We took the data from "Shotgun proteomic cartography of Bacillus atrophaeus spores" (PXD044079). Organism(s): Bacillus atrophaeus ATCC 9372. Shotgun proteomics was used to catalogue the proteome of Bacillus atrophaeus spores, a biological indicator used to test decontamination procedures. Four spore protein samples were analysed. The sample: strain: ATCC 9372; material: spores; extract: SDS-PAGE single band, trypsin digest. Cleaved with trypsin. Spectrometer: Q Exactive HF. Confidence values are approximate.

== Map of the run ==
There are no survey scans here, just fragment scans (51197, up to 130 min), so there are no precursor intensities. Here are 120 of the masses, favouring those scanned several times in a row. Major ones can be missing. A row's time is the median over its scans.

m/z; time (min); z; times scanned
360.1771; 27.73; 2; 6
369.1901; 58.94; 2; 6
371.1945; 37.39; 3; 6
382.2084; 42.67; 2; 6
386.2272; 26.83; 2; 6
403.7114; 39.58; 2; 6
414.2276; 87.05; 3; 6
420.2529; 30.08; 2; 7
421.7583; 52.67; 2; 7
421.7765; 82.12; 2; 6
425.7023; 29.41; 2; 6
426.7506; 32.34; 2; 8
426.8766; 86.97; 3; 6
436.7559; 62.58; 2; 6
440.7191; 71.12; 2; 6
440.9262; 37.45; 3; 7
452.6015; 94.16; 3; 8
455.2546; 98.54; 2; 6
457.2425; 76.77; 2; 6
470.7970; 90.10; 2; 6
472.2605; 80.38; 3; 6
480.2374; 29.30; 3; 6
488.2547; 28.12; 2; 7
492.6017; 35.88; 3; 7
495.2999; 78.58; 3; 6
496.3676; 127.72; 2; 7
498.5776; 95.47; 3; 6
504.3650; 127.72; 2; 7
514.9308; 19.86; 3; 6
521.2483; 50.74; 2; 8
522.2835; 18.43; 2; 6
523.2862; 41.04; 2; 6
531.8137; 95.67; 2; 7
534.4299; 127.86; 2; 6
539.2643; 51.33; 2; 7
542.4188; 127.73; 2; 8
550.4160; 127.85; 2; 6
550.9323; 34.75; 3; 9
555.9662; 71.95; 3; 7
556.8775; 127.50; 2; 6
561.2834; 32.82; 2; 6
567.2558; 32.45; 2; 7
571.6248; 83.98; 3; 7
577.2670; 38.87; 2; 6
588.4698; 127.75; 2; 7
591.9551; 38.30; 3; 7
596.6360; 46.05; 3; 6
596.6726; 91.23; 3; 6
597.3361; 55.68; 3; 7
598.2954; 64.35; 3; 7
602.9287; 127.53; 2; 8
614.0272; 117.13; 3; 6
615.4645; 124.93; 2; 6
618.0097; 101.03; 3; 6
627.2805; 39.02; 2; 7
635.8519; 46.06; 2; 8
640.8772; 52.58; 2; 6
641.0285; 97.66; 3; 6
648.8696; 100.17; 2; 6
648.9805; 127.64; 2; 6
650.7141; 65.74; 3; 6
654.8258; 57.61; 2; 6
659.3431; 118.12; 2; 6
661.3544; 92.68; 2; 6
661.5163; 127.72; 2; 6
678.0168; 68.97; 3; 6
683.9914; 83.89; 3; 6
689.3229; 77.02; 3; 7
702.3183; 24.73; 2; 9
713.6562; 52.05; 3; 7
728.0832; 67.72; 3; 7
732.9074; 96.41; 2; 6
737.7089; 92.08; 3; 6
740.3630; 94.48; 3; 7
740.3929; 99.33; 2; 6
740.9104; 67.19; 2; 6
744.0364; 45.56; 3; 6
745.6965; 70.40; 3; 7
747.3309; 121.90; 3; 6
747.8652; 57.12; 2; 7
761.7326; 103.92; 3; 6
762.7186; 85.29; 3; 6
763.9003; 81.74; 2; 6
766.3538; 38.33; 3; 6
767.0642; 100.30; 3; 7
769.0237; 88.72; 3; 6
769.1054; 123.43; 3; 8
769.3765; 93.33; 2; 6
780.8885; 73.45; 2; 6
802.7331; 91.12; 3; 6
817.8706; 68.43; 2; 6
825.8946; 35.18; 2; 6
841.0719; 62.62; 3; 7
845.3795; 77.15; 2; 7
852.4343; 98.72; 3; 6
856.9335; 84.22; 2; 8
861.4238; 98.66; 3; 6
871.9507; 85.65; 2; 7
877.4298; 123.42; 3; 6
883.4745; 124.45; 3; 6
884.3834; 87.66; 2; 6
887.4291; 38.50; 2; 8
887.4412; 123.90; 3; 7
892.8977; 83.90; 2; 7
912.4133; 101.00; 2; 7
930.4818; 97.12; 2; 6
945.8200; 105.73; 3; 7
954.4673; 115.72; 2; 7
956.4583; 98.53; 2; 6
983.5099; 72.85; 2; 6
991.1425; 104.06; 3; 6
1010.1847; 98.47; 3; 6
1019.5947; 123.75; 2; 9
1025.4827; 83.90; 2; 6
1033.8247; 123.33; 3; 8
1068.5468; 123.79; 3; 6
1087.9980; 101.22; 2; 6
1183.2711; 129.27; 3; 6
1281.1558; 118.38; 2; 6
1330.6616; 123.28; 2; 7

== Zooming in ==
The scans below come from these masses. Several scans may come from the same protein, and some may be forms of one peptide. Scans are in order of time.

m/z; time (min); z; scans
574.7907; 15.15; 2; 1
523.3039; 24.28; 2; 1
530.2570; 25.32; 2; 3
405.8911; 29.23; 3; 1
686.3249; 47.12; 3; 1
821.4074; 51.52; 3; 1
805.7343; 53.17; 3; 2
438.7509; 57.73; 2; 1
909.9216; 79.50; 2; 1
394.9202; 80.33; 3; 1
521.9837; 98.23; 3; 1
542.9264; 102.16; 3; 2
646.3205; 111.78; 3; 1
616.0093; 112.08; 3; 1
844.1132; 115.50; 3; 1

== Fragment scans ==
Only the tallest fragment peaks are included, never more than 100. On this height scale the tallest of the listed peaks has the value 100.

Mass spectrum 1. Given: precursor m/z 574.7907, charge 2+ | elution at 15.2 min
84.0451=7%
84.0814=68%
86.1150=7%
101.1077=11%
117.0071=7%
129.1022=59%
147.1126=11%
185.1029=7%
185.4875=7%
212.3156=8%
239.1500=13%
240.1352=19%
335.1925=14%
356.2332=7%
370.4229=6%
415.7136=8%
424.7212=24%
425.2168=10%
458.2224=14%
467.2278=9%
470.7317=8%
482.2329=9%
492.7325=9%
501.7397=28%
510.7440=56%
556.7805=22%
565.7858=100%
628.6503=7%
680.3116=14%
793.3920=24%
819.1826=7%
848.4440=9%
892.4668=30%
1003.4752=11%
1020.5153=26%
Assigned peaks: none
Best match: unassigned
A peptide near this m/z would explain some peaks: KQVISEETSK [z=2] - y1 147.11; y3 335.19; y6 680.31; y7 793.39; y8 892.47; y9 1020.52

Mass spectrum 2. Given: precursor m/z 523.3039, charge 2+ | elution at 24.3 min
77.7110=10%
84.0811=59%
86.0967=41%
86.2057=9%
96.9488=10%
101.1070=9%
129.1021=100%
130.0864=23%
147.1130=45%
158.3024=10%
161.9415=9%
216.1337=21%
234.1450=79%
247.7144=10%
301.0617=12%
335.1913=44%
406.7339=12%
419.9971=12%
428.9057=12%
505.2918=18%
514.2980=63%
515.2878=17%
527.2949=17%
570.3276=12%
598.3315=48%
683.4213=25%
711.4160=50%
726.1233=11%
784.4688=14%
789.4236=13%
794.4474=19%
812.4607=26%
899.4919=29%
Assigned peaks: y1 +K 147.11; y2 +S 234.15; y3 +T 335.19; b4 527.29; b5 +A 598.33; b6 +L 711.42; b7 +T 812.46; b7^2 406.73; b8 +S 899.49; y1-H2O 129.10; y1-NH3 130.09; y2-H2O 216.13; b7-H2O 794.45; a6 683.42; a7 784.47; p-H2O^2 514.30; Imm-K-NH3 84.08; Imm-L/I 86.10; Imm-K 101.11
Best match: RLEQALTSK (prob. 99%)

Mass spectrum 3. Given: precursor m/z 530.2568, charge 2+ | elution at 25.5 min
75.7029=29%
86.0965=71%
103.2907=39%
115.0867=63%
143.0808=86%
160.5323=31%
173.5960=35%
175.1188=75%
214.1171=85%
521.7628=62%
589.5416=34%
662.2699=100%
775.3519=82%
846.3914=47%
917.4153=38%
Assigned peaks: y1 +R 175.12; y5 662.27; y6 +L 775.35; y7 +A 846.39; b2 +AA 143.08; b3 +A 214.12; a2 115.09; Imm-L/I 86.10
Best match: AAAALEQDDR (prob. 99%)

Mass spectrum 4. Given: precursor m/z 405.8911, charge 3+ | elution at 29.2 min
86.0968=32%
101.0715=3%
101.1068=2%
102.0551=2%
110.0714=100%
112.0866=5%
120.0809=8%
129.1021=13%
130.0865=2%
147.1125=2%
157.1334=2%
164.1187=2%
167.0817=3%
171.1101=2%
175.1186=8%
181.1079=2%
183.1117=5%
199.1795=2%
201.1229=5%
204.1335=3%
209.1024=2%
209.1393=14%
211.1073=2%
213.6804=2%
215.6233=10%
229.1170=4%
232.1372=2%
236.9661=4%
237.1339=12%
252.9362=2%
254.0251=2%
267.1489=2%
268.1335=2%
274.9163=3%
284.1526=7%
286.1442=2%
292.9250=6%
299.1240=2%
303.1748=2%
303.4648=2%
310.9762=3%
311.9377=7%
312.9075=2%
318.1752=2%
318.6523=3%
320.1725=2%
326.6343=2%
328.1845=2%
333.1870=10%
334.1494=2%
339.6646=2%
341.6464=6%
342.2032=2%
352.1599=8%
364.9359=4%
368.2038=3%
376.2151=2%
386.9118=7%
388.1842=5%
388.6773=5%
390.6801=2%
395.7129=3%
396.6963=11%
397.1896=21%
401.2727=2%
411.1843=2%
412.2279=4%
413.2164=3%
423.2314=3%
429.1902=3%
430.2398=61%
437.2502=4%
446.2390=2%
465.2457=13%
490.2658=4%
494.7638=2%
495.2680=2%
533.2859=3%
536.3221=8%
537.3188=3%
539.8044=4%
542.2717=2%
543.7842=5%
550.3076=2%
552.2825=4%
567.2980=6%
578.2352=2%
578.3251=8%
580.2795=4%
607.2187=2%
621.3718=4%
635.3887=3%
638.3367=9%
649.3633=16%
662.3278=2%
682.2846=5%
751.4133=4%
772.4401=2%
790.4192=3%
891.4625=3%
Assigned peaks: y1 +R 175.12; y2 +G 232.14; y3 +T 333.19; y4 +P 430.24; y4^2 215.62; y5 +H 567.30; y5^2 284.15; y6 +A 638.34; y7 +I 751.41; y7^2 376.22; y9^2 +DI 490.27; y10^2 +V 539.80; b2 +HV 237.13; b3 +D 352.16; b4 +I 465.25; b5 +I 578.33; b6 +A 649.36; y4-H2O 412.23; y4-NH3 413.22; b3-H2O 334.15; a2 209.14; a4 437.25; a6 621.37; AH-CO internal 181.11; DI-CO internal 201.12; AH internal 209.10; DI internal 229.12; VDI internal 328.18; DII internal 342.20; Imm-L/I 86.10; Imm-H 110.07; Imm-R-NH3 112.09
Best match: HVDIIAHPTGR (prob. 99%)
Likely interfering peptide: KGEQHVITFR [z=3] - y3 423.23; b5 580.28; y5 635.39; y6 772.44

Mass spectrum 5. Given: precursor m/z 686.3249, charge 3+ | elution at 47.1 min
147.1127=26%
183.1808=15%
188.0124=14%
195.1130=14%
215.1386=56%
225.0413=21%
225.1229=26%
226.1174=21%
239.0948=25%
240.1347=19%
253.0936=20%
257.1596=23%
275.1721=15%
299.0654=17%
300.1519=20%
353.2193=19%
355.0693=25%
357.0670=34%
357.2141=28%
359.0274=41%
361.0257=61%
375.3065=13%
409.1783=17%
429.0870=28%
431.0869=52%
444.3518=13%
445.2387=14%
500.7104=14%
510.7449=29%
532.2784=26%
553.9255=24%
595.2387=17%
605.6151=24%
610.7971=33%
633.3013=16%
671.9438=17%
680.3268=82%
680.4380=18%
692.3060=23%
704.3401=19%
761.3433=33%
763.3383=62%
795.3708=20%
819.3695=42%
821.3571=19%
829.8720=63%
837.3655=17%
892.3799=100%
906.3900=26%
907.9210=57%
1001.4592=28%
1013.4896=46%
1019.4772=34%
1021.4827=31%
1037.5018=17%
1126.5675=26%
Assigned peaks: y1 +K 147.11; y2 +Q 275.17; y4 +EQ 532.28; y5 +C[Carbamidomethyl] 692.31; y6 +A 763.34; y7 +E 892.38; y8^2 +K 510.74; y10^2 +SL 610.80; y13^2 +DAD 761.34; y14^2 +H 829.87; y16^2 +GV 907.92; y16^3 605.62; b3 +ELG 300.15; b8 837.37; b10 +SL 1037.50; y2-H2O 257.16; y14-NH3^2 821.36; b2-H2O 225.12; b6-H2O 633.30; b7-H2O 704.34; b8-H2O 819.37; b9-H2O 906.39; b10-H2O 1019.48; a2 215.14; p-H2O^3 680.33; HD internal 253.09
Best match: ELGVHDADSLKEAC[Carbamidomethyl]EQQK (prob. 99%)

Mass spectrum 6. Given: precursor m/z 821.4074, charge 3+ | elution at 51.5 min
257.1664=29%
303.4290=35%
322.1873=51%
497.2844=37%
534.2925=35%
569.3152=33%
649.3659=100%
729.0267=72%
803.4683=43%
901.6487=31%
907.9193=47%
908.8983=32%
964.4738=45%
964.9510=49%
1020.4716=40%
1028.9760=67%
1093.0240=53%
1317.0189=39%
Assigned peaks: y8 1020.47; y16^2 907.92; y17^2 +L 964.47; y18^2 +E 1028.98; y19^2 +K 1093.02; y19^3 729.03; b4 534.29; b7 +LGV 803.47
Best match: LYKELGVHDADSLKEAC[Carbamidomethyl]EQQK as its M+1 isotope (prob. 90%)

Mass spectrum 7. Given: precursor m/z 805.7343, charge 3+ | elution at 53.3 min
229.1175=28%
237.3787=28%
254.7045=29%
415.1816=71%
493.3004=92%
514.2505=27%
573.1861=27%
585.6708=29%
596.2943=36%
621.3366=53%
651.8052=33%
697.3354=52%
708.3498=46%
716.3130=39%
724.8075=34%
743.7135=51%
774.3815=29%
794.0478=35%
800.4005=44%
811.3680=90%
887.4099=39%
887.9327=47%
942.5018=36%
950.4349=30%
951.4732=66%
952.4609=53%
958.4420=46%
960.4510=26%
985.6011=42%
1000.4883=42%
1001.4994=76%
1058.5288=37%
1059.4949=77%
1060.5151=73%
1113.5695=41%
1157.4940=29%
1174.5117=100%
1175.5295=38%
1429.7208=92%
Assigned peaks: none
Best match: no peptide assigned

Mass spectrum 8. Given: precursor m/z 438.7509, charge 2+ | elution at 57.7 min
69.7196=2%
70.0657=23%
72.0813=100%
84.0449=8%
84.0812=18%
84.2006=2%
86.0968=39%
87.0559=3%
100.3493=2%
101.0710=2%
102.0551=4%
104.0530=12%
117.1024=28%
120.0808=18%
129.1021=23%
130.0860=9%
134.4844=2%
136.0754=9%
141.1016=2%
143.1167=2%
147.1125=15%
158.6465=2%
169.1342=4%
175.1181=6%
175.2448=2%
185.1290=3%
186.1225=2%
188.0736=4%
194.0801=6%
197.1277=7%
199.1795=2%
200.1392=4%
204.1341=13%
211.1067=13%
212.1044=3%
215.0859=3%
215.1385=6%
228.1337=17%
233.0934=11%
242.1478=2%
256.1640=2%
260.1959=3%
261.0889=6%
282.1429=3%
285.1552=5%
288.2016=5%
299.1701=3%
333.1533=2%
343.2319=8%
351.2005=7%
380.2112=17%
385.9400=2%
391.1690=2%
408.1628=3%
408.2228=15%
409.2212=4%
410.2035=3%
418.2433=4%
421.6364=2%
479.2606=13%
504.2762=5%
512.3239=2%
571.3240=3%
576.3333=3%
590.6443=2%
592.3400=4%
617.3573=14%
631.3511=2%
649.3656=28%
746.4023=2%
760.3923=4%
Assigned peaks: y1 +K 147.11; y2 +G 204.13; y3 +F 351.20; y4 +G 408.22; y5 +A 479.26; y6 +L 592.34; y7 +G 649.37; b2 +VQ 228.13; b3 +G 285.16; y1-H2O 129.10; y1-NH3 130.09; y2-H2O 186.12; y8-NH3 760.39; b2-NH3 211.11; a2 200.14; LA internal 185.13; GLA internal 242.15; QGL internal 299.17; AGFG internal 333.15; Imm-V 72.08; Imm-Q-NH3 84.04; Imm-K-NH3 84.08; Imm-L/I 86.10; Imm-Q 101.07; Imm-F 120.08
Best match: VQGLAGFGK (prob. 99%)

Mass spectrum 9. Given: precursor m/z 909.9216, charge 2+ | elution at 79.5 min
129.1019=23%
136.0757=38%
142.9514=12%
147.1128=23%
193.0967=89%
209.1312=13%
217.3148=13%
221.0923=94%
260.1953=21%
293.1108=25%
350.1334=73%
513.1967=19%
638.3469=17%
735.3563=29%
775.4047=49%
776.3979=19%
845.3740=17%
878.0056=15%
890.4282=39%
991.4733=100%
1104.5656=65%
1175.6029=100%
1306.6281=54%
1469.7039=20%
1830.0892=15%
Assigned peaks: y1 +K 147.11; y2 +L 260.20; y5 +SQY 638.35; y6 +H 775.40; y7 +D 890.43; y8 +T 991.47; y9 +I 1104.57; y10 +A 1175.60; y11 +M 1306.63; y12 +Y 1469.70; y12^2 735.36; b2 +GY 221.09; b3 +E 350.13; b4 +Y 513.20; y1-H2O 129.10; a2 193.10; YE internal 293.11; Imm-Y 136.08
Best match: GYEYMAITDHSQYLK (prob. 99%)

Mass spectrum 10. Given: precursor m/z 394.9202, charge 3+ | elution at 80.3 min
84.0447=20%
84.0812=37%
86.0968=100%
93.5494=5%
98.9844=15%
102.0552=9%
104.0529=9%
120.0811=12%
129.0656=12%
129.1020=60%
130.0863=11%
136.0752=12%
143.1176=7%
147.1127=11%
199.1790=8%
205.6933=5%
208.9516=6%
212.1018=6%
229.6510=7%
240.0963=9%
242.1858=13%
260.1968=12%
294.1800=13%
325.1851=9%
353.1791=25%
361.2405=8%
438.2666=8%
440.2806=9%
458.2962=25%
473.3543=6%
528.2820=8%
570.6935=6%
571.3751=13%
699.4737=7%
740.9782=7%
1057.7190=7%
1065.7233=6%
Assigned peaks: y1 +K 147.11; y2 +I 260.20; y3 +T 361.24; y4 +P 458.30; y4^2 229.65; y5 +L 571.38; y6 +K 699.47; y1-H2O 129.10; y1-NH3 130.09; y2-H2O 242.19; y4-H2O 440.28; b2-H2O 240.10; b3-H2O 353.18; a1 102.06; Imm-E-H2O 84.04; Imm-K-NH3 84.08; Imm-L/I 86.10
Best match: EQLLKLPTIK (prob. 99%)

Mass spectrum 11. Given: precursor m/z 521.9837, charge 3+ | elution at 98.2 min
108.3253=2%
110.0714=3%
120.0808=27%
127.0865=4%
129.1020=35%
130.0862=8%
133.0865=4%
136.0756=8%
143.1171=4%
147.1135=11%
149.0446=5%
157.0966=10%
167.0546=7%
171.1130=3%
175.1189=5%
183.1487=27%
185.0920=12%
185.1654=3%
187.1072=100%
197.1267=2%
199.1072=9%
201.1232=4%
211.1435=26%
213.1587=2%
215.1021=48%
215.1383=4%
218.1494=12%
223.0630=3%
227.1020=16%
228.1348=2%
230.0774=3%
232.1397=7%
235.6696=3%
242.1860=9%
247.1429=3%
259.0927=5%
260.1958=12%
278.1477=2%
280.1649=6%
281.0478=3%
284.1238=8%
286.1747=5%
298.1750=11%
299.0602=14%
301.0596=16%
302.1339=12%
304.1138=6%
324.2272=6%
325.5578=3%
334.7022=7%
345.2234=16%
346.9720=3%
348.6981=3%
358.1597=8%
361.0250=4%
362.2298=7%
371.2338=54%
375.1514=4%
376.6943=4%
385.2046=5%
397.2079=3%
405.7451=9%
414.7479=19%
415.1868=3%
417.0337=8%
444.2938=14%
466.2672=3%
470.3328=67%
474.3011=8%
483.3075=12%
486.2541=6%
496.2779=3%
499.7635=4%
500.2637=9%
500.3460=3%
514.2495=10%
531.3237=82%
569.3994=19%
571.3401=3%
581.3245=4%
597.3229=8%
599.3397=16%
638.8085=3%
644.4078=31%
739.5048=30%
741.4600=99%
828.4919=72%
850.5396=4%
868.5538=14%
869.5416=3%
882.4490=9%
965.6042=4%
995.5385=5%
Assigned peaks: y1 +K 147.11; y2 +L 260.20; y4 +PL 470.33; y4^2 235.67; y5 +V 569.40; y7 +GL 739.50; y8 +E 868.55; y9 +P 965.60; y9^2 483.31; b2 +LK 242.19; b3 +E 371.23; b4 +E 500.26; b5 +V 599.34; b6^2 +P 348.70; b8 +EG 882.45; b9 +L 995.54; y1-H2O 129.10; y1-NH3 130.09; y8-H2O 850.54; y9-H2O^2 474.30; b5-H2O 581.32; a5 571.34; PEG internal 284.12; PLL internal 324.23; EEV internal 358.16; PEGL internal 397.21; KEEV internal 486.25; PEGLV internal 496.28
Best match: LKEEVPEGLVPLLK (prob. 99%)

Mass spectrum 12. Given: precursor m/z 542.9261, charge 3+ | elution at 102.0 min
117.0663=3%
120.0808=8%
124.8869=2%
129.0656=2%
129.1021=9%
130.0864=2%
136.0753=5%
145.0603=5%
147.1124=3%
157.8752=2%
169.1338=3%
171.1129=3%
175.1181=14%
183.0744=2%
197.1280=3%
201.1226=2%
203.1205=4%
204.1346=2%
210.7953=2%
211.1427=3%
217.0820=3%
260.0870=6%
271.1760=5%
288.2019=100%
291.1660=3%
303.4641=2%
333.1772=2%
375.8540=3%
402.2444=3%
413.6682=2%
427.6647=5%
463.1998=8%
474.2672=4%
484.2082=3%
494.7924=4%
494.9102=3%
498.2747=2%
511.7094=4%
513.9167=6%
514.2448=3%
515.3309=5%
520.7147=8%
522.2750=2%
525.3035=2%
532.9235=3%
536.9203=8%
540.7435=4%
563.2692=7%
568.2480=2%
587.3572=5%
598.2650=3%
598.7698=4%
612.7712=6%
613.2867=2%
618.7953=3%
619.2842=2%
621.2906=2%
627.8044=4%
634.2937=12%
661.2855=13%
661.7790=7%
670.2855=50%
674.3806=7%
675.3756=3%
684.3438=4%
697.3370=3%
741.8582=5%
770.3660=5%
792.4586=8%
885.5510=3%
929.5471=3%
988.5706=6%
Assigned peaks: none
Best match: no confident match

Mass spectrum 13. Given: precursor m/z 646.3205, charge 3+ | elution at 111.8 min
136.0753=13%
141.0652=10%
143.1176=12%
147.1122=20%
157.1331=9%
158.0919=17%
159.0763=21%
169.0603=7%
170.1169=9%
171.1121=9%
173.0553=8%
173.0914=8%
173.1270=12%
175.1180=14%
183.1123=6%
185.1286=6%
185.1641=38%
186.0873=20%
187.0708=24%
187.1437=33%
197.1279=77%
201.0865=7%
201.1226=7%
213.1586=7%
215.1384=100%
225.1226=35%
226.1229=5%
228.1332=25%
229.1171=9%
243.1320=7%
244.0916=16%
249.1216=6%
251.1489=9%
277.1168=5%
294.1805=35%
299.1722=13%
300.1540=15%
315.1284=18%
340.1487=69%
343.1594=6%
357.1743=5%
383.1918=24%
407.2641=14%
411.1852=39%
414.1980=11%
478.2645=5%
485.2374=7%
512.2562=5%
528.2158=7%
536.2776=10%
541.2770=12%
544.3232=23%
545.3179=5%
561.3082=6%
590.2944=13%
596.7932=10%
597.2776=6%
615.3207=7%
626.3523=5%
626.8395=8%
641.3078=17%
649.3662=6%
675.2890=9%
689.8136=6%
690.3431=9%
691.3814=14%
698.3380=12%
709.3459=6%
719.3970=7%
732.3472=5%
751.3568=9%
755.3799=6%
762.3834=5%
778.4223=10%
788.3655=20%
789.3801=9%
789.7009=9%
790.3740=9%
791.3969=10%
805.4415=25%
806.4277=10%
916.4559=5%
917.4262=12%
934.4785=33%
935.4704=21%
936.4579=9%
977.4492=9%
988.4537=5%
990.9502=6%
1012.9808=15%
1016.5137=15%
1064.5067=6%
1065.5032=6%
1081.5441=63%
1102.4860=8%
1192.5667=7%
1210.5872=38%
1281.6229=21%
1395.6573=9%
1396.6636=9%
Assigned peaks: y1 +K 147.11; y2 +F 294.18; y3 +I 407.26; y4 +H 544.32; y5 +F 691.38; y6 +N 805.44; y7 +E 934.48; y8 +F 1081.54; y8^2 541.28; y9 +E 1210.59; y10 +A 1281.62; y10^2 641.31; y11 +N 1395.66; y11^2 698.34; b2 +EI 243.13; y7-H2O 916.46; y8-NH3 1064.51; y9-H2O 1192.57; y9-H2O^2 596.79; y9-NH3^2 597.28; y11-NH3^2 689.81; b2-H2O 225.12; b3-H2O 340.15; b4-H2O 411.19; b7-H2O 709.35; a2 215.14; AL-CO internal 157.13; NA-CO internal 158.09; DA-CO internal 159.08; AE-CO internal 173.09; AL internal 185.13; NA internal 186.09; DA internal 187.07; AE internal 201.09; ID-CO internal 201.12; LN internal 228.13; ID internal 229.12; EN internal 244.09; EF-CO internal 249.12; HI internal 251.15; EF internal 277.12; ALN internal 299.17; IDA internal 300.15; NAE internal 315.13; DALN internal 414.20; NFHI internal 512.26; ENFH internal 528.22; y8-NH3 M+1 1065.50; y11 M+1 1396.66
Best match: EIDALNAEFENFHIFK (prob. 99%)

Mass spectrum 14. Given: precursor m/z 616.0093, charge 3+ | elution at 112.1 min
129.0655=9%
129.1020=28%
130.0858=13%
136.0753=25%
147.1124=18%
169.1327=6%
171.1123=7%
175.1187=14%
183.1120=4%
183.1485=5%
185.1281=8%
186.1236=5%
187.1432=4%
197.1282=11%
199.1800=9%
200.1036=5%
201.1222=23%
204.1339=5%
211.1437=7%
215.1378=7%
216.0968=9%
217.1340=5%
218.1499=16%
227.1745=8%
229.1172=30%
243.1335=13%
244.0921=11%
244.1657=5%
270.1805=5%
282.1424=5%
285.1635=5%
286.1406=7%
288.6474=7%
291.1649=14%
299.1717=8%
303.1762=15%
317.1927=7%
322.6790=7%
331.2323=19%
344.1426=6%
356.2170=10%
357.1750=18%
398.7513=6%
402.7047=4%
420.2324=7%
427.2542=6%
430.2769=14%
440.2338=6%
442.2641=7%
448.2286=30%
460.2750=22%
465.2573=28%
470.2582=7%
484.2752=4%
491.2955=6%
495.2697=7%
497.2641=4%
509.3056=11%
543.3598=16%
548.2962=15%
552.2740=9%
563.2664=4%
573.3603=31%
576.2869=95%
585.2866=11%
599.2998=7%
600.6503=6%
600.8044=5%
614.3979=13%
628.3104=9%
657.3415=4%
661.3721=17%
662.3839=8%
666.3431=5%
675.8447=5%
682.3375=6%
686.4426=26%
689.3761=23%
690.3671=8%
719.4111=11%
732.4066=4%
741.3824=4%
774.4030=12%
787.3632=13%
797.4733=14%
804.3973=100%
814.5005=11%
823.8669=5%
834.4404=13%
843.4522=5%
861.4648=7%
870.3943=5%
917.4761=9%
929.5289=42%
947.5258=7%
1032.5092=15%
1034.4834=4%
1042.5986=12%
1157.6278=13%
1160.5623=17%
Assigned peaks: y1 +K 147.11; y2 +A 218.15; y3 +L 331.23; y4 +E 460.28; y5 +I 573.36; y6 +L 686.44; y7 +Q 814.50; y8 +D 929.53; y9 +I 1042.60; y10 +D 1157.63; b3 +RAG 285.16; b4 +Y 448.23; b5 +Q 576.29; b5^2 288.65; b6 +I 689.38; b7 +D 804.40; b7^2 402.70; b8 +I 917.48; b9 +D 1032.51; b10 +Q 1160.56; y1-H2O 129.10; y1-NH3 130.09; y2-NH3 201.12; y4-H2O 442.26; y7-NH3 797.47; y7-H2O^2 398.75; b7-NH3 787.36; a4 420.23; a5 548.30; a6 661.37; AG internal 129.07; LA internal 185.13; LI-CO internal 199.18; IE-CO internal 215.14; DQ-CO internal 216.10; LI internal 227.17; ID internal 229.12; IE internal 243.13; DQ internal 244.09; DID internal 344.14; LIE internal 356.22; QID internal 357.18; IELA internal 427.25; QIDI internal 470.26; QLIE internal 484.28; Imm-Y 136.08
Best match: RAGYQIDIDQLIELAK (prob. 99%)

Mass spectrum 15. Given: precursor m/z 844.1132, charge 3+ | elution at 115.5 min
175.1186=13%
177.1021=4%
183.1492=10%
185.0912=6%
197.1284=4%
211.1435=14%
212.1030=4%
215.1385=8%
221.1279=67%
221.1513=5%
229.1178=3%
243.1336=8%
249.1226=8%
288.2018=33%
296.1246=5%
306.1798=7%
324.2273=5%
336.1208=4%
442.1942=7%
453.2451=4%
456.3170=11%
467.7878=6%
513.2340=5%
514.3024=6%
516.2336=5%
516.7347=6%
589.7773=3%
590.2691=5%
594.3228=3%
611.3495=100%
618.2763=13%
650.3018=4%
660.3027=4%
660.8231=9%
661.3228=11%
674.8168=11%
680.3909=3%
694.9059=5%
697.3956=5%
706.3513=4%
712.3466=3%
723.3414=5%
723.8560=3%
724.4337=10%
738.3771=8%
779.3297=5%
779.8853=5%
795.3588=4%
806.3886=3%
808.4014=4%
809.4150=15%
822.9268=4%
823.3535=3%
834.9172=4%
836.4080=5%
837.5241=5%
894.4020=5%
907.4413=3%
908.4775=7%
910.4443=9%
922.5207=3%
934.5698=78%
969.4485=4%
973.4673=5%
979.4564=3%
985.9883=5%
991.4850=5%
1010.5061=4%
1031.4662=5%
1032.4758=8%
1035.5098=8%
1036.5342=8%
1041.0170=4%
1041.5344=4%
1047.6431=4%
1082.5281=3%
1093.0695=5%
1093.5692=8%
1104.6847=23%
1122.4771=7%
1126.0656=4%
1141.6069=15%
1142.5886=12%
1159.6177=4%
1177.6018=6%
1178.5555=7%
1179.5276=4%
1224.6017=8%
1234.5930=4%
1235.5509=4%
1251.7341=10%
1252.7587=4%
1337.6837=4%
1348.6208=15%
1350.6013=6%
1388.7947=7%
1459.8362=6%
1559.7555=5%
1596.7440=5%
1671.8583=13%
Assigned peaks: y1 +R 175.12; y2 +I 288.20; y4 +PE 514.30; y5 +P 611.35; y5^2 306.18; y6 +I 724.43; y7 +L 837.52; y8 +P 934.57; y8^2 467.79; y9 +L 1047.64; y10 +G 1104.68; y11 +F 1251.73; y12 +H 1388.79; y12^2 694.91; y13 +A 1459.84; y19^2 1093.07; y20^2 +P 1141.61; b2 +TF 249.12; b14 1596.74; y5-NH3 594.32; a2 221.13; LP-CO internal 183.15; PS internal 185.09; LP internal 211.14; EI-CO internal 215.14; EI internal 243.13; LPL internal 324.23; PSEQ internal 442.19; y19^2 M+1 1093.57
Best match: TFPSEQAFYAHFGLPLIPPEIR (prob. 99%)
Likely interfering peptide: ENKVPFFGIC[Carbamidomethyl]LGMQVASIEYAR [z=3] - y6 738.38; y7 809.42; y8 908.48; y9 1036.53; y11 1224.60; y12 1337.68

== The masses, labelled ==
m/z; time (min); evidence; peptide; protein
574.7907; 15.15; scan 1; unlabelled; -
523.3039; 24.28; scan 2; RLEQALTSK; DNA-directed DNA polymerase (A0ABN3ZF81)
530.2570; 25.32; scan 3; AAAALEQDDR; DNA-directed DNA polymerase (A0ABN3ZF81)
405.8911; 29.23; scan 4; HVDIIAHPTGR; DNA-directed DNA polymerase (A0ABN3ZF81)
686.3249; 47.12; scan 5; ELGVHDADSLKEAC[Carbamidomethyl]EQQK; DNA-directed DNA polymerase (A0ABN3ZF81)
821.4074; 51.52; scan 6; LYKELGVHDADSLKEAC[Carbamidomethyl]EQQK as its M+1 isotope; DNA-directed DNA polymerase (A0ABN3ZF81)
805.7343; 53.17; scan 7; unlabelled; -
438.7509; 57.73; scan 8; VQGLAGFGK; DNA-directed DNA polymerase (A0ABN3ZF81)
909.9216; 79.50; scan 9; GYEYMAITDHSQYLK; DNA-directed DNA polymerase (A0ABN3ZF81)
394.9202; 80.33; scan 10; EQLLKLPTIK; DNA-directed DNA polymerase (A0ABN3ZF81)
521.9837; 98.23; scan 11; LKEEVPEGLVPLLK; DNA-directed DNA polymerase (A0ABN3ZF81)
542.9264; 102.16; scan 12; unlabelled; -
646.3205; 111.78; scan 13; EIDALNAEFENFHIFK; DNA-directed DNA polymerase (A0ABN3ZF81)
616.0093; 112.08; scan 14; RAGYQIDIDQLIELAK; DNA-directed DNA polymerase (A0ABN3ZF81)
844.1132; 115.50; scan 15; TFPSEQAFYAHFGLPLIPPEIR; DNA-directed DNA polymerase (A0ABN3ZF81)

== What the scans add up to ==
- Scans 2, 3, 4, 5, 6, 8, 9, 10, 11, 13, 14 and 15: 12 peptides of DNA-directed DNA polymerase (BATR1942_12055, A0ABN3ZF81). These scans cover residues 33-42, 79-92, 104-133, 208-217, 292-313, 362-376, 392-407, 450-469 and 474-489 of its 570 residues.